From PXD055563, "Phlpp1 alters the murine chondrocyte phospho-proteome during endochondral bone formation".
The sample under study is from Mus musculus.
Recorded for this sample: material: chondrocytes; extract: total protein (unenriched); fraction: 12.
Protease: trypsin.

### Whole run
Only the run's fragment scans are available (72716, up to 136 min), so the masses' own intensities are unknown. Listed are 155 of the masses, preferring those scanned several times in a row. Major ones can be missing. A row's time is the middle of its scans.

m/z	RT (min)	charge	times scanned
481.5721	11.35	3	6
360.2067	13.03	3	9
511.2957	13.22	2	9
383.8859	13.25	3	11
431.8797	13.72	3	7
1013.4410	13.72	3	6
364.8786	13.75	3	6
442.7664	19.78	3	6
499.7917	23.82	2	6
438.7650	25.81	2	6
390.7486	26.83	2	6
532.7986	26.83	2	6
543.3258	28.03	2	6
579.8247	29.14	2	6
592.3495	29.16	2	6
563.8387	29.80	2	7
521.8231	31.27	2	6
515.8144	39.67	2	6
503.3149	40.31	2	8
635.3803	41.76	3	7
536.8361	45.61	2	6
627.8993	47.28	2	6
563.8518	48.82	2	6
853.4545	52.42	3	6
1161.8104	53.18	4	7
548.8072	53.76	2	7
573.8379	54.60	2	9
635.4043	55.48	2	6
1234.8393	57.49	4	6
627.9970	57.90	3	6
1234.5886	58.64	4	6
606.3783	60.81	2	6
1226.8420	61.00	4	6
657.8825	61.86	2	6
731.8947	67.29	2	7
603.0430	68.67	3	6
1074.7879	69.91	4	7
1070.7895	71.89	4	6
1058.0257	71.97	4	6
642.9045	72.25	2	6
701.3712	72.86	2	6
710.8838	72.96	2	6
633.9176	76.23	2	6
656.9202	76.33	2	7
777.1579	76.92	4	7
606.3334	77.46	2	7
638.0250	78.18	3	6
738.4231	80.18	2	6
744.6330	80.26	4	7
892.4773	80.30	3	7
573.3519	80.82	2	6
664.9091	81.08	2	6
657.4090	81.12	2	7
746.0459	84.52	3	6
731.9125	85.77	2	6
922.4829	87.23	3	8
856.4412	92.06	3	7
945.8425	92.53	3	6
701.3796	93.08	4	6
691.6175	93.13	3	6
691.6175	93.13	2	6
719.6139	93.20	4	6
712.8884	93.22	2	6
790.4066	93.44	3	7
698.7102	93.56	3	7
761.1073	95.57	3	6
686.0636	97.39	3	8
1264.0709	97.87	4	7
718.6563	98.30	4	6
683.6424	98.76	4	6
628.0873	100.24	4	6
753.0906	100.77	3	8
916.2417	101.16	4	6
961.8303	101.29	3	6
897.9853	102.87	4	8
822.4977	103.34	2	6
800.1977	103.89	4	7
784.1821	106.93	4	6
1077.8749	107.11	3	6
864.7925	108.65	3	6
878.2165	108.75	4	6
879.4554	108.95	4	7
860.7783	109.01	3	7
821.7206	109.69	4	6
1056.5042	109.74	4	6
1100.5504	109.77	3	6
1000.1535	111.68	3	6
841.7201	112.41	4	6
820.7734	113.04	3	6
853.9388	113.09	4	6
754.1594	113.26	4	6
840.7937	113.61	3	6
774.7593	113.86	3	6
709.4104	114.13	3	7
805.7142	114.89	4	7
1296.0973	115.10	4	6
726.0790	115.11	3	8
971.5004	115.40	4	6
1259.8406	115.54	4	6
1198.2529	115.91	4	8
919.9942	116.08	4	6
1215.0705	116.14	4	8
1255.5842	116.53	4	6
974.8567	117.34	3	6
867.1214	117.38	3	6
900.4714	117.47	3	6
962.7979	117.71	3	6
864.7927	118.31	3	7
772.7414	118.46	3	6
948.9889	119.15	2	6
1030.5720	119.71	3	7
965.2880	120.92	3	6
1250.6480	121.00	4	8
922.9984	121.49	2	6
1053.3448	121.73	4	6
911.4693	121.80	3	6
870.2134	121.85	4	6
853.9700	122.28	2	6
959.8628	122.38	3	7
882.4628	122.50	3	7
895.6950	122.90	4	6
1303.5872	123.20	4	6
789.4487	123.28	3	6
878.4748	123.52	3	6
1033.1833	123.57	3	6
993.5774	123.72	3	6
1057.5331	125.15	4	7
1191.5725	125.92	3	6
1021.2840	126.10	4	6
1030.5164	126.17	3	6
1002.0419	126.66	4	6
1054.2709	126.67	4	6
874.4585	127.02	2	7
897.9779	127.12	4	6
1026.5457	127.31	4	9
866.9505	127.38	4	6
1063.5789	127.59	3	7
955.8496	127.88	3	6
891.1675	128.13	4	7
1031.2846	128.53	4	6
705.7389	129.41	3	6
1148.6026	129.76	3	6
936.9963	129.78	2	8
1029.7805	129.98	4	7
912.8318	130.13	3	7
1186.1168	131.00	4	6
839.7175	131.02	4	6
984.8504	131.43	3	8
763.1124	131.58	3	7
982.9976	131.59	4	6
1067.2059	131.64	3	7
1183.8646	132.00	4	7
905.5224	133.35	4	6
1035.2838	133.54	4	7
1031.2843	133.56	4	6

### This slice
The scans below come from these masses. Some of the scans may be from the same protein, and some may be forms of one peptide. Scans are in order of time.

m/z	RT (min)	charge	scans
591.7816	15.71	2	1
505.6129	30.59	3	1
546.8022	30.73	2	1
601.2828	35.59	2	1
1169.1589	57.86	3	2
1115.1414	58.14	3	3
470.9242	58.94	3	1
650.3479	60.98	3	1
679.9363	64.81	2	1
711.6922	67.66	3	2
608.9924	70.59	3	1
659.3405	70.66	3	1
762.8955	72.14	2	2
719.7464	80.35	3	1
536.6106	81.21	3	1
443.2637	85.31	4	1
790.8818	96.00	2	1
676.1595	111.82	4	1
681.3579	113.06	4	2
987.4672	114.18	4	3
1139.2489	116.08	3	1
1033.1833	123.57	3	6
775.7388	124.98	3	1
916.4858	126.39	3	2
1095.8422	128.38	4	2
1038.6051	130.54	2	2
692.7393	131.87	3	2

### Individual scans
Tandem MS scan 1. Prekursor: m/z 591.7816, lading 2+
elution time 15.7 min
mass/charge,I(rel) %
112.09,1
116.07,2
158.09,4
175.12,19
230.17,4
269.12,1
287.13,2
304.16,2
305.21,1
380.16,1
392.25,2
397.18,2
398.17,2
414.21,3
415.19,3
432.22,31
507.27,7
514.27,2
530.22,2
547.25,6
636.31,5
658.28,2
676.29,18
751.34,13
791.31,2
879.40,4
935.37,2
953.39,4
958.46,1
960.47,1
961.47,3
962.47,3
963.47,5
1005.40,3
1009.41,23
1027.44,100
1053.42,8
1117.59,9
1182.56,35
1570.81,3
Fragment ions:
m/z 1182.56: parent
m/z 432.22: y(3)
m/z 175.12: y(1)
m/z 676.29: y(5)
m/z 751.34: b(4)
m/z 507.27: b(2)
m/z 547.25: y(4)
m/z 636.31: b(3)
m/z 158.09: y(1)-NH3
m/z 879.40: b(5)
m/z 415.19: y(3)-NH3
m/z 414.21: y(3)-H2O
m/z 304.16: y(2)
m/z 392.25: b(1)
m/z 658.28: y(5)-H2O
m/z 791.31: y(6)
m/z 530.22: y(4)-NH3
m/z 287.13: y(2)-NH3
m/z 112.09: imm R-NH3
m/z 305.21: intact tag
Best match: (tmtpro)-SDEDQER
Estimated confidence: 0.99
From: Peptidyl-prolyl cis-trans isomerase FKBP10 (Fkbp10, Q61576)

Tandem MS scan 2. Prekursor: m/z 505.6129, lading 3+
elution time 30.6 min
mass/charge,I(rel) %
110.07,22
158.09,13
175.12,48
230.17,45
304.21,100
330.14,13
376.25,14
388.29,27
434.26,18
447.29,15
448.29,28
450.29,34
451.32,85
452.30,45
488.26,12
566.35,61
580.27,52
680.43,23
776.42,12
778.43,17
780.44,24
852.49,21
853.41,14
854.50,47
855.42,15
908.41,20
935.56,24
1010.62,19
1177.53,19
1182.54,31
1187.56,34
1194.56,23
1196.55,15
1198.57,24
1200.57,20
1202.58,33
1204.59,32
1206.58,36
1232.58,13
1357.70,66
Fragment ions:
m/z 304.21: y(2) 2+
m/z 580.27: b(2)
m/z 175.12: y(1)
m/z 935.56: y(5)
m/z 908.41: b(5)
m/z 158.09: y(1)-NH3
Best match: (tmtpro)-C(cam)DVNDK(tmtpro)R
Estimated confidence: 0.90
From: Ras-related protein Rab-8A (Rab8a, P55258)

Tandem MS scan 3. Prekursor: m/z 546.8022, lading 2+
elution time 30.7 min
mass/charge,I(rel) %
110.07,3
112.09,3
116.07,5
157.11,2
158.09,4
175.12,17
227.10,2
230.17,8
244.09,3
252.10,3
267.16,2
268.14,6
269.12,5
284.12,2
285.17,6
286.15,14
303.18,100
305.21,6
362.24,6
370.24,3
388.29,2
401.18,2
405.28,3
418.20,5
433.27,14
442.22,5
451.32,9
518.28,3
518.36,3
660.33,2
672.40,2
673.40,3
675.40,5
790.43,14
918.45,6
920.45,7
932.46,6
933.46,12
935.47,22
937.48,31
Fragment ions:
m/z 303.18: y(2)
m/z 175.12: y(1)
m/z 286.15: y(2)-NH3
m/z 790.43: b(5)
m/z 433.27: b(2)
m/z 285.17: y(2)-H2O
m/z 362.24: b(1)
m/z 305.21: intact tag
m/z 675.40: b(4)
m/z 418.20: y(3)
m/z 158.09: y(1)-NH3
m/z 405.28: a(2)
m/z 244.09: int DQ
m/z 518.36: a(3)
m/z 112.09: imm R-NH3
m/z 157.11: y(1)-H2O
m/z 660.33: y(5)
m/z 401.18: y(3)-NH3
Best match: (tmtpro)-GAIEDQR
Estimated confidence: 0.98
From: Angiomotin-like protein 2 (Amotl2, Q8K371)

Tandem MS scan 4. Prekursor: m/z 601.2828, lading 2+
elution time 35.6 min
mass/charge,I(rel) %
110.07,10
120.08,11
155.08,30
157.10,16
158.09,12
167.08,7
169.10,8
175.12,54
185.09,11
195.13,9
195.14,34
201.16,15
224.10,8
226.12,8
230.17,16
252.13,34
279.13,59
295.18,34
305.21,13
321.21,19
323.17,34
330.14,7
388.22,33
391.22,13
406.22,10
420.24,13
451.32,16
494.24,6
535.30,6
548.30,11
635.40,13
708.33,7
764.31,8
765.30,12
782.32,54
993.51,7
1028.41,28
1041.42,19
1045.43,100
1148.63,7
Fragment ions:
m/z 175.12: y(1)
m/z 782.32: y(6)
m/z 420.24: b(1)
m/z 305.21: intact tag
m/z 765.30: y(6)-NH3
m/z 158.09: y(1)-NH3
m/z 548.30: b(2)
m/z 120.08: imm F
m/z 764.31: y(6)-H2O
m/z 708.33: b(3)
m/z 330.14: y(3)-NH3
m/z 494.24: y(4)
Best match: (tmtpro)-DQC(cam)FGDR
Estimated confidence: 0.95
From: Membralin (Tmem259, Q8CIV2)

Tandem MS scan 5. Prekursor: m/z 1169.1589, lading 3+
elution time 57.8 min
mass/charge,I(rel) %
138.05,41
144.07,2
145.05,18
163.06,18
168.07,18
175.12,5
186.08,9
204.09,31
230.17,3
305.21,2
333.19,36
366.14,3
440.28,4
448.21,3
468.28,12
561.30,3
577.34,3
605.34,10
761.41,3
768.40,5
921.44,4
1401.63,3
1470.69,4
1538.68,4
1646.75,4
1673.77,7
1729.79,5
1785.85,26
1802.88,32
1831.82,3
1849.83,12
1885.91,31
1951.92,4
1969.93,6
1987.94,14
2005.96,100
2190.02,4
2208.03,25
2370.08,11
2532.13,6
Fragment ions:
m/z 2005.96: Y1
m/z 138.05: ox HexNAc fragment
m/z 333.19: y(3)
m/z 1802.88: Y0
m/z 204.09: ox HexNAc
m/z 168.07: ox HexNAc-2H2O
m/z 468.28: b(1)
m/z 605.34: b(2)
m/z 186.08: ox HexNAc-H2O
m/z 768.40: b(3)
m/z 175.12: y(1)
m/z 921.44: y(8)
m/z 440.28: a(1)
m/z 1470.69: b(9)
m/z 448.21: y(4)
m/z 366.14: ox HexHexNAc
m/z 561.30: y(5)
m/z 577.34: a(2)
m/z 761.41: y(7)
m/z 144.07: ox HexNAc fragment
m/z 305.21: intact tag
Best match: (tmtpro)-YHYN(HexNAc2Hex8)C(cam)SLLDGTR
Estimated confidence: 0.90
From: Peptidyl-prolyl cis-trans isomerase FKBP10 (Fkbp10, Q61576)

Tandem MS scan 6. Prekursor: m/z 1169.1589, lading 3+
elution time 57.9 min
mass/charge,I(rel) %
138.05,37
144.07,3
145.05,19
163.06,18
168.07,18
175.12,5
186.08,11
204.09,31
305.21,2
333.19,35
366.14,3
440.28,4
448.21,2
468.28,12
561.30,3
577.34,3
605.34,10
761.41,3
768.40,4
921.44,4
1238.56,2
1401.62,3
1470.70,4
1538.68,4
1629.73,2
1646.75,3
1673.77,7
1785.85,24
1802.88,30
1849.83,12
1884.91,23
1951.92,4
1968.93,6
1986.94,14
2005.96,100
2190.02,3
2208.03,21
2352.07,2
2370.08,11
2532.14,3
Fragment ions:
m/z 2005.96: Y1
m/z 138.05: ox HexNAc fragment
m/z 333.19: y(3)
m/z 204.09: ox HexNAc
m/z 1802.88: Y0
m/z 168.07: ox HexNAc-2H2O
m/z 468.28: b(1)
m/z 186.08: ox HexNAc-H2O
m/z 605.34: b(2)
m/z 175.12: y(1)
m/z 921.44: y(8)
m/z 768.40: b(3)
m/z 440.28: a(1)
m/z 1470.70: b(9)
m/z 366.14: ox HexHexNAc
m/z 761.41: y(7)
m/z 144.07: ox HexNAc fragment
m/z 577.34: a(2)
m/z 561.30: y(5)
m/z 305.21: intact tag
m/z 448.21: y(4)
Best match: (tmtpro)-YHYN(HexNAc2Hex8)C(cam)SLLDGTR
Estimated confidence: 0.90
From: Peptidyl-prolyl cis-trans isomerase FKBP10 (Fkbp10, Q61576)

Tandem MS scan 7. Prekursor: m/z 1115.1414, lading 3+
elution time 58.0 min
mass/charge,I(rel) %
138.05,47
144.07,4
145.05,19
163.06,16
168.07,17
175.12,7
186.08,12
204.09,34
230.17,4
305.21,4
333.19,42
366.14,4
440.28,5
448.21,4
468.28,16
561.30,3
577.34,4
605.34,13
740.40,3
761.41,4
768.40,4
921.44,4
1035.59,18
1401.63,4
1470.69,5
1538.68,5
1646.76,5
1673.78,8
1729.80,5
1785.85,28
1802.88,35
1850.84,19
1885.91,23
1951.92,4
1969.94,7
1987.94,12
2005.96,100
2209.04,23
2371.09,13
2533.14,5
Fragment ions:
m/z 2005.96: Y1
m/z 138.05: ox HexNAc fragment
m/z 333.19: y(3)
m/z 1802.88: Y0
m/z 204.09: ox HexNAc
m/z 2209.04: Y2
m/z 168.07: ox HexNAc-2H2O
m/z 468.28: b(1)
m/z 2371.09: Y3
m/z 605.34: b(2)
m/z 186.08: ox HexNAc-H2O
m/z 175.12: y(1)
m/z 1470.69: b(9)
m/z 440.28: a(1)
m/z 2533.14: Y4
m/z 768.40: b(3)
m/z 921.44: y(8)
m/z 577.34: a(2)
m/z 761.41: y(7)
m/z 144.07: ox HexNAc fragment
m/z 366.14: ox HexHexNAc
m/z 448.21: y(4)
m/z 305.21: intact tag
m/z 740.40: a(3)
m/z 561.30: y(5)
Best match: (tmtpro)-YHYN(HexNAc2Hex7)C(cam)SLLDGTR
Estimated confidence: 0.90
From: Peptidyl-prolyl cis-trans isomerase FKBP10 (Fkbp10, Q61576)

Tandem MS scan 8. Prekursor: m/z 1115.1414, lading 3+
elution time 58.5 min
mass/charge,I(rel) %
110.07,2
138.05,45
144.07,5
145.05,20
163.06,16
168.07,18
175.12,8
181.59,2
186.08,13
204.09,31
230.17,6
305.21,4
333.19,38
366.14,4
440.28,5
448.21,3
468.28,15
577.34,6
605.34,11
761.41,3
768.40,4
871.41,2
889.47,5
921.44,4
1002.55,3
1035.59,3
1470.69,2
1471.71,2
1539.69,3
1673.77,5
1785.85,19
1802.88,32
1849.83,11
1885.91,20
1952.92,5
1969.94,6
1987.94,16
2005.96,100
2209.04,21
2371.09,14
Fragment ions:
m/z 2005.96: Y1
m/z 138.05: ox HexNAc fragment
m/z 333.19: y(3)
m/z 1802.88: Y0
m/z 204.09: ox HexNAc
m/z 2209.04: Y2
m/z 168.07: ox HexNAc-2H2O
m/z 468.28: b(1)
m/z 2371.09: Y3
m/z 186.08: ox HexNAc-H2O
m/z 605.34: b(2)
m/z 175.12: y(1)
m/z 577.34: a(2)
m/z 440.28: a(1)
m/z 144.07: ox HexNAc fragment
m/z 768.40: b(3)
m/z 921.44: y(8)
m/z 305.21: intact tag
m/z 366.14: ox HexHexNAc
m/z 448.21: y(4)
m/z 761.41: y(7)
m/z 1470.69: b(9)
m/z 110.07: imm H
Best match: (tmtpro)-YHYN(HexNAc2Hex7)C(cam)SLLDGTR
Estimated confidence: 0.90
From: Peptidyl-prolyl cis-trans isomerase FKBP10 (Fkbp10, Q61576)

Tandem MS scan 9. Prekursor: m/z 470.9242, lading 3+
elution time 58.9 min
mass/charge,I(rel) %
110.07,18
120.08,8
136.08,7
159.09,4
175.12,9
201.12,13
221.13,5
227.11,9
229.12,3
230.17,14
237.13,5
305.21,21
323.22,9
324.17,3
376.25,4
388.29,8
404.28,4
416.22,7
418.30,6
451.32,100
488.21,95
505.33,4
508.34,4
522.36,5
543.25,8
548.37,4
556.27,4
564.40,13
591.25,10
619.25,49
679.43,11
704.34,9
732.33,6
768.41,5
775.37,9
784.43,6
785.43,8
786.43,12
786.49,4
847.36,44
Fragment ions:
m/z 451.32: y(1)
m/z 488.21: b(4)
m/z 619.25: b(5)
m/z 847.36: b(7)
m/z 305.21: intact tag
m/z 564.40: y(2)
m/z 201.12: int ID-CO
m/z 679.43: y(3)
m/z 591.25: a(5)
m/z 704.34: a(6)
m/z 227.11: b(2)-NH3
m/z 732.33: b(6)
m/z 229.12: int ID
Best match: SREDMIDIK(tmtpro)
Estimated confidence: 0.99
From: Ras-related protein Rab-6A (Rab6a, P35279)

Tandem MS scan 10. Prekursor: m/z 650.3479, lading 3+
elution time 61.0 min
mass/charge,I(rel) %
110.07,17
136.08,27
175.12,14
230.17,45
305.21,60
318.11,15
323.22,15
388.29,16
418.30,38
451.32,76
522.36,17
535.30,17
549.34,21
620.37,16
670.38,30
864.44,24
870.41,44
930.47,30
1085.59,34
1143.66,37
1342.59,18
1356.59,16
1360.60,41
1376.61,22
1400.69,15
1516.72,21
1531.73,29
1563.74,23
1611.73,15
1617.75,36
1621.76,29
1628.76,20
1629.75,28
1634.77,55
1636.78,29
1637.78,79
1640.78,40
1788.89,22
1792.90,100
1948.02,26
Fragment ions:
m/z 451.32: y(1)
m/z 305.21: intact tag
m/z 418.30: b(1)
m/z 1085.59: y(6)
m/z 1531.73: y(10)
m/z 136.08: imm Y
m/z 864.44: b(5)
m/z 549.34: b(2)
m/z 620.37: b(3)
m/z 1400.69: y(9)
Best match: (tmtpro)-LMAEDEEGYRK(tmtpro)
Estimated confidence: 0.99
From: SWI/SNF-related matrix-associated actin-dependent regulator of chromatin subfamily A member 4 (Smarca4, Q3TKT4) (or a close relative)

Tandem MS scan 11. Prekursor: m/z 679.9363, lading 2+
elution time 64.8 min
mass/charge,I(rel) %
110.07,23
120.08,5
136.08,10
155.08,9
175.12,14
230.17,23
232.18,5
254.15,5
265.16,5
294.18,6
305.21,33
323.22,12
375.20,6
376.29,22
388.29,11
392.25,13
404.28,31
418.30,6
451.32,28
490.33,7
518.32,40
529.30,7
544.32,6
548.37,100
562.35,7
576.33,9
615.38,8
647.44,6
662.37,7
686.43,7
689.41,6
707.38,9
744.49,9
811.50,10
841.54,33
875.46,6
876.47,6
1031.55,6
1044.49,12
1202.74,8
Fragment ions:
m/z 548.37: y(2)
m/z 518.32: b(2)
m/z 305.21: intact tag
m/z 841.54: y(5)
m/z 404.28: b(1)
m/z 451.32: y(1)
m/z 376.29: a(1)
m/z 811.50: b(5)
m/z 744.49: y(4)
m/z 615.38: b(3)
m/z 490.33: a(2)
m/z 294.18: int PPV
m/z 647.44: y(3)
Best match: (tmtpro)-VNPPVPK(tmtpro)
Estimated confidence: 0.99
From: Nuclear pore complex protein Nup214 (Nup214, Q80U93)

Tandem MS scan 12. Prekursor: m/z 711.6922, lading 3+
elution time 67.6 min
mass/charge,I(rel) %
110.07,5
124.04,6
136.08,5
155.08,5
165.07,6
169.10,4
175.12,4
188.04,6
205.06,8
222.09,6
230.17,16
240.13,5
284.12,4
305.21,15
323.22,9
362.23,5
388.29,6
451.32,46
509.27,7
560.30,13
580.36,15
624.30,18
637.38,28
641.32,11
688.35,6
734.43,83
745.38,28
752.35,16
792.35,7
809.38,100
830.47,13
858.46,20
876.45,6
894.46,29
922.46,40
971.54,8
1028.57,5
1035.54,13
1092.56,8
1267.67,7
Fragment ions:
m/z 809.38: b(5)
m/z 734.43: y(4)
m/z 451.32: y(1)
m/z 922.46: b(6)
m/z 894.46: y(5)
m/z 637.38: y(3)
m/z 745.38: b(5)-CH4SO
m/z 858.46: b(6)-CH4SO
m/z 624.30: b(3)
m/z 752.35: b(4)
m/z 580.36: y(2)
m/z 305.21: intact tag
m/z 560.30: b(3)-CH4SO
m/z 1035.54: b(7)
m/z 971.54: b(7)-CH4SO
m/z 1092.56: b(8)
m/z 205.06: int GM(ox)
m/z 509.27: b(2)
m/z 792.35: b(5)-NH3
m/z 688.35: b(4)-CH4SO
m/z 876.45: y(5)-H2O
m/z 362.23: b(1)
m/z 155.08: int PG
m/z 1028.57: b(8)-CH4SO
m/z 284.12: int PGE
Best match: (tmtpro)-GM(ox)DQGLLGM(ox)C(cam)PGEK(tmtpro)
Estimated confidence: 0.99
From: Peptidyl-prolyl cis-trans isomerase FKBP10 (Fkbp10, Q61576)

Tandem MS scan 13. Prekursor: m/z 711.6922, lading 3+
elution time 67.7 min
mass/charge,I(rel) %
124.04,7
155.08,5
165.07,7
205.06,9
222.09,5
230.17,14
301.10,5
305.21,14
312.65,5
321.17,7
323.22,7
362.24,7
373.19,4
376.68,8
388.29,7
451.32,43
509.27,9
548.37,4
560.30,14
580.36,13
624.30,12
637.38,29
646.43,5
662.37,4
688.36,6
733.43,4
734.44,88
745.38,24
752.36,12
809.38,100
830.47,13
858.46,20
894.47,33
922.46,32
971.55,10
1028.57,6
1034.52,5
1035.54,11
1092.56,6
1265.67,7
Same precursor as scan 12 and at about the same time. The peaks in common include that scan's b(6), b(7), b(8), y(1), y(2), y(3), y(4) and y(5).
Fragment ions:
m/z 809.38: b(5)
m/z 734.44: y(4)
m/z 451.32: y(1)
m/z 894.47: y(5)
m/z 922.46: b(6)
m/z 637.38: y(3)
m/z 745.38: b(5)-CH4SO
m/z 858.46: b(6)-CH4SO
m/z 305.21: intact tag
m/z 560.30: b(3)-CH4SO
m/z 580.36: y(2)
m/z 752.36: b(4)
m/z 624.30: b(3)
m/z 1035.54: b(7)
m/z 971.55: b(7)-CH4SO
m/z 509.27: b(2)
m/z 205.06: int GM(ox)
m/z 362.24: b(1)
m/z 1092.56: b(8)
m/z 688.36: b(4)-CH4SO
m/z 1028.57: b(8)-CH4SO
m/z 1034.52: y(7)-CH4SO
m/z 155.08: int PG
Best match: (tmtpro)-GM(ox)DQGLLGM(ox)C(cam)PGEK(tmtpro)
Estimated confidence: 0.99
From: Peptidyl-prolyl cis-trans isomerase FKBP10 (Fkbp10, Q61576)

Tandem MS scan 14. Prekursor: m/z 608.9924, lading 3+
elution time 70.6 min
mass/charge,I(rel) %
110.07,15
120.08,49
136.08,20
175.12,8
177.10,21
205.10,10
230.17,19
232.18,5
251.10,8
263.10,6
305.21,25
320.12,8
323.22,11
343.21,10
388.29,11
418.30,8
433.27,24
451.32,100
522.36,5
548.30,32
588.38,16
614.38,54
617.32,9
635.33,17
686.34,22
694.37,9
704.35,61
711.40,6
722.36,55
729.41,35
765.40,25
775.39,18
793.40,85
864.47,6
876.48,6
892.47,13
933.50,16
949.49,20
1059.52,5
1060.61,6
Fragment ions:
m/z 451.32: y(1)
m/z 793.40: b(5)
m/z 704.35: b(4)-H2O
m/z 722.36: b(4)
m/z 614.38: y(2)
m/z 120.08: imm F
m/z 729.41: y(3)
m/z 548.30: b(2)
m/z 305.21: intact tag
m/z 765.40: a(5)
m/z 433.27: b(1)
m/z 177.10: int GF-CO
m/z 136.08: imm Y
m/z 949.49: b(7)
m/z 775.39: b(5)-H2O
m/z 635.33: b(3)
m/z 933.50: y(5)
m/z 892.47: b(6)
m/z 205.10: int GF
m/z 694.37: a(4)
m/z 617.32: b(3)-H2O
m/z 320.12: int GFD
m/z 876.48: y(4)
m/z 711.40: y(3)-H2O
m/z 263.10: int FD
m/z 864.47: a(6)
Best match: (tmtpro)-QDSSAVGFDYK(tmtpro)
Estimated confidence: 0.99
From: Src substrate cortactin (Cttn, Q60598)

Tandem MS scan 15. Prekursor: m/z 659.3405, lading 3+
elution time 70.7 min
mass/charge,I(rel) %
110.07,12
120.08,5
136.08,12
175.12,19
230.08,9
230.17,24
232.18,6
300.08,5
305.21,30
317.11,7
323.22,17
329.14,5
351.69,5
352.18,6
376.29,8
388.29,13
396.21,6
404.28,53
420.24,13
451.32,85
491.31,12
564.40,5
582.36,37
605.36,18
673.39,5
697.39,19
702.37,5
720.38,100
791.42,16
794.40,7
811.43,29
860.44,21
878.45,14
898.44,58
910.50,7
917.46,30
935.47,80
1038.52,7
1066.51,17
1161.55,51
Fragment ions:
m/z 720.38: b(4)
m/z 451.32: y(1)
m/z 935.47: b(7)
m/z 404.28: b(1)
m/z 582.36: y(2)
m/z 305.21: intact tag
m/z 917.46: b(7)-H2O
m/z 811.43: y(4)
m/z 860.44: b(6)-H2O
m/z 697.39: y(3)
m/z 605.36: b(3)
m/z 1066.51: b(8)
m/z 791.42: b(5)
m/z 878.45: b(6)
m/z 491.31: b(2)
m/z 230.08: int ND
m/z 376.29: a(1)
m/z 794.40: y(4)-NH3
m/z 317.11: int SND
m/z 1038.52: a(8)
m/z 910.50: y(5)
m/z 702.37: b(4)-H2O
m/z 329.14: int VND
Best match: (tmtpro)-VSNDASGMVNDMK(tmtpro)
Estimated confidence: 0.99
From: Nuclear pore complex protein Nup214 (Nup214, Q80U93)

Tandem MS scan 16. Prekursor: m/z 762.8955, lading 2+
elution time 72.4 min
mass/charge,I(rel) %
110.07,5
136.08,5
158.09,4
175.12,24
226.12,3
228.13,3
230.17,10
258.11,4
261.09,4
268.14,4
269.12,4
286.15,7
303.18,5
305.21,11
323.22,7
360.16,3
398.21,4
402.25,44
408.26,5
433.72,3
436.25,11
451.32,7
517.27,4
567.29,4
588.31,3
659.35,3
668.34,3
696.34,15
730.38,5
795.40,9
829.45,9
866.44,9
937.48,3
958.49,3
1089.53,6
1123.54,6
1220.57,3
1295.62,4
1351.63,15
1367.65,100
Fragment ions:
m/z 402.25: y(3)
m/z 175.12: y(1)
m/z 696.34: b(3)
m/z 436.25: b(1)
m/z 305.21: intact tag
m/z 795.40: b(4)
m/z 829.45: y(8)
m/z 866.44: b(5)
m/z 286.15: y(2)-NH3
m/z 1089.53: y(10)
m/z 1123.54: b(8)
m/z 730.38: y(7)
m/z 303.18: y(2)
m/z 408.26: a(1)
m/z 517.27: y(4)
m/z 258.11: int AAD
m/z 158.09: y(1)-NH3
m/z 261.09: int ME
m/z 567.29: b(2)
m/z 958.49: y(9)
m/z 360.16: int MEV
m/z 937.48: b(6)
m/z 668.34: a(3)
m/z 659.35: y(6)
m/z 228.13: int VQ
m/z 588.31: y(5)
Best match: (tmtpro)-MMEVAAADVQR
Estimated confidence: 0.99
From: Cytosolic non-specific dipeptidase (Cndp2, Q9D1A2)

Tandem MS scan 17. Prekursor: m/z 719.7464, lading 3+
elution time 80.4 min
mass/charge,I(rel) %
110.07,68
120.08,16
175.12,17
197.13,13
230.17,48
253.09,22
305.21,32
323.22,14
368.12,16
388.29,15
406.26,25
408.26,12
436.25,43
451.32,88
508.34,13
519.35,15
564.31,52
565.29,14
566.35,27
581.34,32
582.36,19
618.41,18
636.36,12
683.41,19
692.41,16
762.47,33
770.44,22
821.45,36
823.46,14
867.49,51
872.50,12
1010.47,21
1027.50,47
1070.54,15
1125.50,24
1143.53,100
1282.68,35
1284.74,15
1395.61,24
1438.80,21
Fragment ions:
m/z 451.32: y(1)
m/z 867.49: y(5)
m/z 821.45: b(4)
m/z 305.21: intact tag
m/z 770.44: y(4)
m/z 683.41: y(3)
m/z 582.36: y(2)
m/z 692.41: b(3)
Best match: MQK(tmtpro)EITALAPSTMK(tmtpro)
Estimated confidence: 0.99
From: Actin, cytoplasmic 2 (Actg1, P63260) (or a close relative)

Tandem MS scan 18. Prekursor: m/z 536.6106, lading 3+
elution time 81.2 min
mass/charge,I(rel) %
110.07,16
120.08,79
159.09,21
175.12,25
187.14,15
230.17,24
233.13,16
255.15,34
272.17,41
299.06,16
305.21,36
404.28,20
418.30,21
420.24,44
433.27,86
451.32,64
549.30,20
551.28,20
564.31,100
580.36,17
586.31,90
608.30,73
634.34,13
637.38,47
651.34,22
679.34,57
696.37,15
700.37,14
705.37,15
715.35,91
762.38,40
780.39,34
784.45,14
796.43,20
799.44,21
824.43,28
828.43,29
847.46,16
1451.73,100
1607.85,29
Fragment ions:
m/z 715.35: y(5)
m/z 586.31: y(4)
m/z 608.30: b(3)
m/z 679.34: b(4)
m/z 420.24: b(1)
m/z 272.17: y(2)
m/z 762.38: b(5)-H2O
m/z 305.21: intact tag
m/z 255.15: y(2)-NH3
m/z 780.39: b(5)
m/z 828.43: y(6)
m/z 175.12: y(1)
m/z 651.34: a(4)
m/z 159.09: imm W
m/z 551.28: b(2)
Best match: (tmtpro)-DMGATLEWQPR
Estimated confidence: 0.99
From: Endoglin (Eng, Q63961)

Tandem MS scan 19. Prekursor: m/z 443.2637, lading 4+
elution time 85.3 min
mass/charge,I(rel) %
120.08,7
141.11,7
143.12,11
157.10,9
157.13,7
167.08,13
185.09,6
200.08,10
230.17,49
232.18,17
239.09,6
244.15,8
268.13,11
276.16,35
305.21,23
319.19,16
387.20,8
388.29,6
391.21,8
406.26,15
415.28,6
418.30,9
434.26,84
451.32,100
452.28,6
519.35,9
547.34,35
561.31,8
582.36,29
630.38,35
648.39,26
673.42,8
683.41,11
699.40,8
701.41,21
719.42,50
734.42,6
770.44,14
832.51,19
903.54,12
Against scan 17, the neutral mass is about 387.19 Da lighter. Shared peaks include that scan's y(1), y(2), y(3) and y(4). Shifted by that mass: scan 17's b(4) to 434.26 (b(1) here).
Fragment ions:
m/z 451.32: y(1)
m/z 434.26: b(1)
m/z 719.42: b(4)
m/z 547.34: b(2)
m/z 630.38: b(3)-H2O
m/z 582.36: y(2)
m/z 648.39: b(3)
m/z 305.21: intact tag
m/z 701.41: b(4)-H2O
m/z 832.51: b(5)
m/z 406.26: a(1)
m/z 770.44: y(4)
m/z 167.08: int PS-H2O
m/z 903.54: b(6)
m/z 683.41: y(3)
m/z 157.10: int PS-CO
m/z 519.35: a(2)
m/z 185.09: int PS
Best match: (tmtpro)-EITALAPSTMK(tmtpro)
Estimated confidence: 0.99
From: Actin, cytoplasmic 2 (Actg1, P63260) (or a close relative)

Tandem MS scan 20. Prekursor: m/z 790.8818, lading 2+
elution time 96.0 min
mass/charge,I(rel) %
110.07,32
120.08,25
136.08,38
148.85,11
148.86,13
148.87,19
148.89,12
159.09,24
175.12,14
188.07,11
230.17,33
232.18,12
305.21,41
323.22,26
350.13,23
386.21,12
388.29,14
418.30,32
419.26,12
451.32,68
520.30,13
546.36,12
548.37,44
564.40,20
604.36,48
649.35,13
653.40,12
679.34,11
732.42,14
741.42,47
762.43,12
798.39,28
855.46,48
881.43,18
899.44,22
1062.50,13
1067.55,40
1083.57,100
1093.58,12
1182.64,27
Fragment ions:
m/z 305.21: intact tag
m/z 136.08: imm Y
m/z 798.39: b(5)
m/z 159.09: imm W
m/z 899.44: b(6)
m/z 881.43: b(6)-H2O
m/z 1062.50: b(7)
m/z 520.30: b(3)
m/z 419.26: b(2)
Best match: (tmtpro)-GGTYDTYIGSGW
Estimated confidence: 0.75
From: Peptidyl-prolyl cis-trans isomerase FKBP10 (Fkbp10, Q61576), if the peptide is right

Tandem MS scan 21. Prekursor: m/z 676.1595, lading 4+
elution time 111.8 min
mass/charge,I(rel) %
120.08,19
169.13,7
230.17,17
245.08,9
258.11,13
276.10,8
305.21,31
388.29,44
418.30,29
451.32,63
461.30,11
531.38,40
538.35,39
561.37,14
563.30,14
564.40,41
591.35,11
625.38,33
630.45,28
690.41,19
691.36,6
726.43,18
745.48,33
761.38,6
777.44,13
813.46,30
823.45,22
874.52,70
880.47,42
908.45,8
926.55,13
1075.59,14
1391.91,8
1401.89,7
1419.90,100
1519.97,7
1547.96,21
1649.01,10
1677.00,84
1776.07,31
Fragment ions:
m/z 1419.90: b(7)
m/z 1677.00: b(9)
m/z 874.52: b(5)
m/z 451.32: y(1)
m/z 531.38: b(2)
m/z 538.35: y(2)
m/z 625.38: y(3)
m/z 745.48: b(4)
m/z 1776.07: b(10)
m/z 305.21: intact tag
m/z 813.46: y(5)
m/z 418.30: b(1)
m/z 630.45: b(3)
m/z 1547.96: b(8)
m/z 690.41: int K(tmtpro)QE
m/z 726.43: y(4)
m/z 561.37: int K(tmtpro)Q
m/z 258.11: int QE
m/z 926.55: y(6)
m/z 1649.01: a(9)
m/z 245.08: int DE
m/z 1391.91: a(7)
m/z 1519.97: a(8)
m/z 1401.89: b(7)-H2O
Best match: (tmtpro)-IIVDELK(tmtpro)QEVISTSSK(tmtpro)
Estimated confidence: 0.99
From: Small ribosomal subunit protein RACK1 (Rack1, P68040)

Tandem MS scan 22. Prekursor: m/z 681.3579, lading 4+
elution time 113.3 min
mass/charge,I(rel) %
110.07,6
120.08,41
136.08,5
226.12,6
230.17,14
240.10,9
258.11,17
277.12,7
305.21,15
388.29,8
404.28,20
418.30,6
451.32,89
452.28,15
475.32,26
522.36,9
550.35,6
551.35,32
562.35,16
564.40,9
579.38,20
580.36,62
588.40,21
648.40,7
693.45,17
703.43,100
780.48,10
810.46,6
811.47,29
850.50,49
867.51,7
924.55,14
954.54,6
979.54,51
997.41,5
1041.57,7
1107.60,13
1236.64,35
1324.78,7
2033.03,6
Fragment ions:
m/z 703.43: b(4)
m/z 451.32: y(1)
m/z 580.36: y(2)
m/z 979.54: b(6)
m/z 850.50: b(5)
m/z 120.08: imm F
m/z 1236.64: b(8)
m/z 475.32: b(2)
m/z 588.40: b(3)
m/z 404.28: b(1)
m/z 693.45: y(3)
m/z 258.11: int EQ
m/z 562.35: y(2)-H2O
m/z 305.21: intact tag
m/z 1107.60: b(7)
m/z 780.48: y(4)
m/z 240.10: int EQ-H2O
m/z 867.51: y(5)
m/z 1041.57: y(7)
m/z 277.12: int FE
m/z 954.54: y(6)
Best match: (tmtpro)-VALDFEQEMATAASSSSLEK(tmtpro)
Estimated confidence: 0.99
From: Actin, cytoplasmic 2 (Actg1, P63260) (or a close relative)

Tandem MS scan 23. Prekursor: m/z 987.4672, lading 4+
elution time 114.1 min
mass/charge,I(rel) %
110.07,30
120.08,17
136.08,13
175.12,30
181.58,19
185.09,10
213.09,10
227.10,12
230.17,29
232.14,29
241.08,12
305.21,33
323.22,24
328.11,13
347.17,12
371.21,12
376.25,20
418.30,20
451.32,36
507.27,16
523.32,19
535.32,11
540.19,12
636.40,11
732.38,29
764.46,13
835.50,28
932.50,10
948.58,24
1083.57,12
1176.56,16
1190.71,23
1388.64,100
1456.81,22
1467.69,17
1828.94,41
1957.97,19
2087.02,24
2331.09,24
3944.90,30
Fragment ions:
m/z 1388.64: y(12)
m/z 1828.94: b(13)
m/z 305.21: intact tag
m/z 175.12: y(1)
m/z 110.07: imm H
m/z 732.38: y(6)
m/z 835.50: b(5)
m/z 2331.09: b(17)
m/z 948.58: b(6)
m/z 2087.02: b(15)
m/z 1190.71: b(8)
m/z 1456.81: b(10)
m/z 376.25: b(1)
m/z 1957.97: b(14)
m/z 523.32: b(2)
m/z 120.08: imm F
m/z 1176.56: y(10)
m/z 328.11: int PDD
m/z 764.46: b(4)
m/z 636.40: b(3)
m/z 213.09: int PD
m/z 185.09: int PD-CO
m/z 932.50: y(8)
Best match: (tmtpro)-AFLQAILEHEEQDEEEDEVPDDETVNQMIAR
Estimated confidence: 0.99
From: SWI/SNF-related matrix-associated actin-dependent regulator of chromatin subfamily A member 4 (Smarca4, Q3TKT4)

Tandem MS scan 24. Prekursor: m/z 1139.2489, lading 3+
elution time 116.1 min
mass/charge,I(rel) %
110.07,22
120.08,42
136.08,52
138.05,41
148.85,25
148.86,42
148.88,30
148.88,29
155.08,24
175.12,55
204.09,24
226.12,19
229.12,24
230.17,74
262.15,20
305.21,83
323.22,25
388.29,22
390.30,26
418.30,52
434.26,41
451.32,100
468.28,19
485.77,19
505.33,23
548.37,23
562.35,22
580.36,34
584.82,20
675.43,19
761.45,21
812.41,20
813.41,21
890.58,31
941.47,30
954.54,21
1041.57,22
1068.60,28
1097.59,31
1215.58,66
Relative to scan 22, the neutral mass is about 693.32 Da heavier. Recurring here: that scan's y(1), y(2), y(6) and y(7). Moved by the same mass: scan 22's b(1) to 1097.59 (b(6) here).
Fragment ions:
m/z 451.32: y(1)
m/z 305.21: intact tag
m/z 136.08: imm Y
m/z 120.08: imm F
m/z 434.26: y(5) 2+
m/z 580.36: y(2)
m/z 1097.59: b(6)
m/z 1041.57: y(7)
m/z 562.35: b(2)
m/z 954.54: y(6)
m/z 584.82: b(7) 2+
m/z 675.43: b(3)
Best match: EK(tmtpro)LC(cam)YVALDFEQEMATAASSSSLEK(tmtpro)
Estimated confidence: 0.90
From: Actin, cytoplasmic 2 (Actg1, P63260) (or a close relative)

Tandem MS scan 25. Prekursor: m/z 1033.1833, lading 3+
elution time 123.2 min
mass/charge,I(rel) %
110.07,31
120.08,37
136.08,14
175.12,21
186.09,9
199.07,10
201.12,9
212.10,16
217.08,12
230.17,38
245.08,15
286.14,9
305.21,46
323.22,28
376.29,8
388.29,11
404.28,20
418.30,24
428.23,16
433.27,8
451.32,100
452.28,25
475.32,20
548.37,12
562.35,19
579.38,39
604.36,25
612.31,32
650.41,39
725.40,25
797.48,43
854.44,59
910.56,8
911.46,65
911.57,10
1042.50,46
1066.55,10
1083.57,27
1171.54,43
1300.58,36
Fragment ions:
m/z 451.32: y(1)
m/z 911.46: b(5)
m/z 854.44: b(4)
m/z 1042.50: b(6)
m/z 305.21: intact tag
m/z 797.48: y(4)
m/z 1171.54: b(7)
m/z 650.41: y(3)
m/z 579.38: y(2)
m/z 120.08: imm F
m/z 1300.58: b(8)
m/z 612.31: b(2)
m/z 725.40: b(3)
m/z 452.28: b(1)
m/z 562.35: y(2)-NH3
m/z 245.08: int DE
m/z 217.08: int ES
m/z 199.07: int ES-H2O
m/z 911.57: y(5) iso1
m/z 286.14: int GLD
m/z 910.56: y(5)
Best match: (tmtpro)-FC(cam)LEGMEESGSEGLDELIFAQK(tmtpro)
Estimated confidence: 0.99
From: Cytosolic non-specific dipeptidase (Cndp2, Q9D1A2)

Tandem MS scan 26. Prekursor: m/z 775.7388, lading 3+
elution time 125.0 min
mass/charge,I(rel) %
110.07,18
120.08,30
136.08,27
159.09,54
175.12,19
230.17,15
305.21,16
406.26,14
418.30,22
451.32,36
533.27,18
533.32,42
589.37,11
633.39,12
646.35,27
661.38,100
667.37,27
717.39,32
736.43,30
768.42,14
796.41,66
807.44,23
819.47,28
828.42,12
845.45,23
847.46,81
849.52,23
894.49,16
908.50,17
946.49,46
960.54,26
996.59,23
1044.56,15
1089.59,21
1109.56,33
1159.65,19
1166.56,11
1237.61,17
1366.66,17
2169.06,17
Fragment ions:
m/z 796.41: b(4)
m/z 120.08: imm F
m/z 736.43: y(6)
m/z 136.08: imm Y
m/z 667.37: b(3)
m/z 996.59: y(8)
m/z 849.52: y(7)
m/z 175.12: y(1)
m/z 1159.65: y(9)
m/z 305.21: intact tag
m/z 406.26: b(1)
m/z 768.42: a(4)
m/z 1166.56: b(8)
m/z 589.37: y(5)
Best match: (tmtpro)-TFNEPGSEYFIFLLSTR
Estimated confidence: 0.99
From: SWI/SNF-related matrix-associated actin-dependent regulator of chromatin subfamily A member 4 (Smarca4, Q3TKT4)

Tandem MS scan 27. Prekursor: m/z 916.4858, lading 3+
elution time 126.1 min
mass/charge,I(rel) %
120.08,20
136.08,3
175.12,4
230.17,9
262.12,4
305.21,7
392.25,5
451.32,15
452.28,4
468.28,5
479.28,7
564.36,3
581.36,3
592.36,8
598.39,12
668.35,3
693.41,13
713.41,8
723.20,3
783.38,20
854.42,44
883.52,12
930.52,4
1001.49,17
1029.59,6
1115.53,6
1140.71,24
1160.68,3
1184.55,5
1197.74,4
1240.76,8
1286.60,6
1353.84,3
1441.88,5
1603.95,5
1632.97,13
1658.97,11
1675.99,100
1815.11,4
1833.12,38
Fragment ions:
m/z 854.42: b(5)
m/z 120.08: imm F
m/z 783.38: b(4)
m/z 1001.49: b(6)
m/z 451.32: y(1)
m/z 598.39: y(2)
m/z 883.52: y(5)
m/z 713.41: y(3)
m/z 305.21: intact tag
m/z 1115.53: b(7)
m/z 1184.55: b(8)-H2O
m/z 452.28: b(1)
m/z 581.36: y(2)-NH3
m/z 668.35: b(3)
Best match: (tmtpro)-FSEDAFNSTFISTIGIDFK(tmtpro)
Estimated confidence: 0.99
From: Ras-related protein Rab-8A (Rab8a, P55258)

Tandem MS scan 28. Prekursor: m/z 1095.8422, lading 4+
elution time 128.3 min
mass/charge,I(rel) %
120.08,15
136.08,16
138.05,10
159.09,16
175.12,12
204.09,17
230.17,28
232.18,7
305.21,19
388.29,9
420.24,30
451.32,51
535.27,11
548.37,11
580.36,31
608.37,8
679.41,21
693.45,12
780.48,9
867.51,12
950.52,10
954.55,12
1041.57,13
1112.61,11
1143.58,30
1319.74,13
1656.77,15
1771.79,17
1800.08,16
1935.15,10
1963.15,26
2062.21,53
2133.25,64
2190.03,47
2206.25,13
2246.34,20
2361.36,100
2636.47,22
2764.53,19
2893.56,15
Against scan 24, the neutral mass is about 964.61 Da heavier. Recurring here: that scan's y(1), y(2), y(6) and y(7). Shifted by that mass: that scan's b(6) to 2062.21 (b(9) here).
Fragment ions:
m/z 2361.36: b(12)
m/z 2133.25: b(10)
m/z 2062.21: b(9)
m/z 451.32: y(1)
m/z 580.36: y(2)
m/z 420.24: b(1)
m/z 1963.15: b(8)
m/z 2246.34: b(11)
m/z 305.21: intact tag
m/z 136.08: imm Y
m/z 1800.08: b(7)
m/z 120.08: imm F
m/z 1041.57: y(7)
m/z 867.51: y(5)
m/z 954.55: y(6)
m/z 693.45: y(3)
m/z 1112.61: y(8)
m/z 1935.15: a(8)
m/z 780.48: y(4)
Best match: (tmtpro)-DIK(tmtpro)EK(tmtpro)LC(cam)YVALDFEQEMATAASSSSLEK(tmtpro)
Estimated confidence: 0.99
From: Actin, cytoplasmic 2 (Actg1, P63260) (or a close relative)

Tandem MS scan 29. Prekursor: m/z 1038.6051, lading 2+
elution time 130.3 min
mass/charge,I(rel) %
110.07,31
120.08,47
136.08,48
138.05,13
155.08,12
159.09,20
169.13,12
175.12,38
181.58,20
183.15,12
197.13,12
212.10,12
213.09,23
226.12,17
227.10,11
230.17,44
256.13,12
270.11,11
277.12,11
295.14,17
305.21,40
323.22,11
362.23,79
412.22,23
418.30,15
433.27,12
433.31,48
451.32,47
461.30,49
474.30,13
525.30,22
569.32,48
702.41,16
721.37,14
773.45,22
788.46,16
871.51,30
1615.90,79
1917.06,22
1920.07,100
Fragment ions:
m/z 362.23: b(1)
m/z 1615.90: y(15)
m/z 461.30: b(2)
m/z 433.31: a(2)
m/z 120.08: imm F
m/z 305.21: intact tag
m/z 175.12: y(1)
m/z 412.22: int PGSAV
m/z 773.45: b(6)
m/z 525.30: int PGSAVL
m/z 702.41: b(5)
m/z 474.30: y(4)
Best match: (tmtpro)-GVPGSAVLLFEVELVSR
Estimated confidence: 0.90
From: Peptidyl-prolyl cis-trans isomerase FKBP10 (Fkbp10, Q61576)

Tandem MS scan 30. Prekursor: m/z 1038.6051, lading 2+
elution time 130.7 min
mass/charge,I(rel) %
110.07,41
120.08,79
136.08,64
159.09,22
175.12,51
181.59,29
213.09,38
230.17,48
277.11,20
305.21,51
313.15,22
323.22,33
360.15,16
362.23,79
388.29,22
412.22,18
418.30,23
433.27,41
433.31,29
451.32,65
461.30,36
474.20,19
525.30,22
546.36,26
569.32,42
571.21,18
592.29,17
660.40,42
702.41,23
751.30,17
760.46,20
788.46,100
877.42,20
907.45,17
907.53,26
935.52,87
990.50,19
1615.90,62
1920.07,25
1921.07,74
Same precursor as scan 29 and at about the same time. Shared peaks include scan 29's b(1), b(2), b(5), y(1) and y(15).
Fragment ions:
m/z 362.23: b(1)
m/z 120.08: imm F
m/z 1615.90: y(15)
m/z 175.12: y(1)
m/z 305.21: intact tag
m/z 461.30: b(2)
m/z 433.31: a(2)
m/z 702.41: b(5)
m/z 525.30: int PGSAVL
m/z 313.15: int PGSA
m/z 412.22: int PGSAV
Best match: (tmtpro)-GVPGSAVLLFEVELVSR
Estimated confidence: 0.90
From: Peptidyl-prolyl cis-trans isomerase FKBP10 (Fkbp10, Q61576)

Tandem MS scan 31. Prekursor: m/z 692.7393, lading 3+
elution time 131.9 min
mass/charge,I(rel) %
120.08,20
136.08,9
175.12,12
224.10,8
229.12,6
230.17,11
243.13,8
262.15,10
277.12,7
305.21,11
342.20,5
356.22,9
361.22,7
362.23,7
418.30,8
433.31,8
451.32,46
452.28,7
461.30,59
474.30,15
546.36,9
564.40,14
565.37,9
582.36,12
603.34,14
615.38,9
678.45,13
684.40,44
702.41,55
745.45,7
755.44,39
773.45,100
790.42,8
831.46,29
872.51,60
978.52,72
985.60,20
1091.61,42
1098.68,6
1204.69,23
Same neutral mass as scan 29, at another charge, but 2 min later. Shared peaks include that scan's b(1), b(2), b(5), b(6), y(1) and y(4).
Fragment ions:
m/z 773.45: b(6)
m/z 978.52: y(8)
m/z 872.51: b(7)
m/z 461.30: b(2)
m/z 702.41: b(5)
m/z 684.40: b(5)-H2O
m/z 1091.61: y(9)
m/z 755.44: b(6)-H2O
m/z 831.46: y(7)
m/z 1204.69: y(10)
m/z 985.60: b(8)
m/z 120.08: imm F
m/z 474.30: y(4)
m/z 603.34: y(5)
m/z 175.12: y(1)
m/z 305.21: intact tag
m/z 262.15: y(2)
m/z 615.38: b(4)
m/z 243.13: int EL
m/z 433.31: a(2)
m/z 277.12: int FE
m/z 362.23: b(1)
m/z 361.22: y(3)
m/z 745.45: a(6)
m/z 1098.68: b(9)
m/z 229.12: int EV
m/z 342.20: int VEL
Best match: (tmtpro)-GVPGSAVLLFEVELVSR
Estimated confidence: 0.99
From: Peptidyl-prolyl cis-trans isomerase FKBP10 (Fkbp10, Q61576)

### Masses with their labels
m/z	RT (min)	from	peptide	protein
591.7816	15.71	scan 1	(tmtpro)-SDEDQER	Fkbp10
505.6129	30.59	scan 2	(tmtpro)-C(cam)DVNDK(tmtpro)R	Rab8a
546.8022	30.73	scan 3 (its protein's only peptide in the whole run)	(tmtpro)-GAIEDQR	Amotl2 (rests on one peptide)
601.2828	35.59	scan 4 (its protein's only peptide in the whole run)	(tmtpro)-DQC(cam)FGDR	Tmem259 (rests on one peptide)
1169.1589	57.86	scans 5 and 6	(tmtpro)-YHYN(HexNAc2Hex8)C(cam)SLLDGTR	Fkbp10
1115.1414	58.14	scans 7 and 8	(tmtpro)-YHYN(HexNAc2Hex7)C(cam)SLLDGTR	Fkbp10
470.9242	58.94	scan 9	SREDMIDIK(tmtpro)	Rab6a
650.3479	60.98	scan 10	(tmtpro)-LMAEDEEGYRK(tmtpro)	Smarca4 (or a close relative)
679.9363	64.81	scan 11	(tmtpro)-VNPPVPK(tmtpro)	Nup214
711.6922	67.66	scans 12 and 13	(tmtpro)-GM(ox)DQGLLGM(ox)C(cam)PGEK(tmtpro)	Fkbp10
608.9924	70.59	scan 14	(tmtpro)-QDSSAVGFDYK(tmtpro)	Cttn
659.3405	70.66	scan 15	(tmtpro)-VSNDASGMVNDMK(tmtpro)	Nup214
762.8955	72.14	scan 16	(tmtpro)-MMEVAAADVQR	Cndp2
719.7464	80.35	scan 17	MQK(tmtpro)EITALAPSTMK(tmtpro)	Actg1 (or a close relative)
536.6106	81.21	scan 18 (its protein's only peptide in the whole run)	(tmtpro)-DMGATLEWQPR	Eng (rests on one peptide)
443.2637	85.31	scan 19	(tmtpro)-EITALAPSTMK(tmtpro)	Actg1 (or a close relative)
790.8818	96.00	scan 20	(tmtpro)-GGTYDTYIGSGW (uncertain)	Fkbp10, if the peptide is right
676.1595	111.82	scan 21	(tmtpro)-IIVDELK(tmtpro)QEVISTSSK(tmtpro)	Rack1
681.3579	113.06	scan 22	(tmtpro)-VALDFEQEMATAASSSSLEK(tmtpro)	Actg1 (or a close relative)
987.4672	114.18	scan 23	(tmtpro)-AFLQAILEHEEQDEEEDEVPDDETVNQMIAR	Smarca4
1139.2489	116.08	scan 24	EK(tmtpro)LC(cam)YVALDFEQEMATAASSSSLEK(tmtpro)	Actg1 (or a close relative)
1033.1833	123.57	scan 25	(tmtpro)-FC(cam)LEGMEESGSEGLDELIFAQK(tmtpro)	Cndp2
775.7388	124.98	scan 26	(tmtpro)-TFNEPGSEYFIFLLSTR	Smarca4
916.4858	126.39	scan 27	(tmtpro)-FSEDAFNSTFISTIGIDFK(tmtpro)	Rab8a
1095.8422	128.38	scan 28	(tmtpro)-DIK(tmtpro)EK(tmtpro)LC(cam)YVALDFEQEMATAASSSSLEK(tmtpro)	Actg1 (or a close relative)
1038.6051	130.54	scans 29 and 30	(tmtpro)-GVPGSAVLLFEVELVSR	Fkbp10
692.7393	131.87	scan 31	(tmtpro)-GVPGSAVLLFEVELVSR	Fkbp10

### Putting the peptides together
- Scans 1, 5, 6, 7, 8, 12, 13, 29, 30 and 31: 4 peptides of Peptidyl-prolyl cis-trans isomerase FKBP10 (Fkbp10, Q61576). These scans cover residues 212-225, 403-414, 468-484 and 570-576 of its 581 residues. Scan 20 may belong here too.
- Scans 2 and 27: 2 peptides of Ras-related protein Rab-8A (Rab8a, P55258). These scans cover residues 28-46 and 123-129 of its 207 residues.
- Scans 10, 23 and 26: 3 peptides of SWI/SNF-related matrix-associated actin-dependent regulator of chromatin subfamily A member 4 (Smarca4, Q3TKT4). These scans cover residues 530-540, 1141-1157 and 1245-1275 of its 1613 residues. 1 of the peptides could also come from a close relative.
- Scans 11 and 15: 2 peptides of Nuclear pore complex protein Nup214 (Nup214, Q80U93). These scans cover residues 144-156 and 663-669 of its 2085 residues.
- Scans 16 and 25: 2 peptides of Cytosolic non-specific dipeptidase (Cndp2, Q9D1A2). These scans cover residues 44-54 and 160-181 of its 475 residues.
- Scans 17, 19, 22, 24 and 28: 5 peptides of Actin, cytoplasmic 2 (Actg1, P63260). These scans cover residues 211-238 and 313-326 of its 375 residues. Each could also come from a close relative.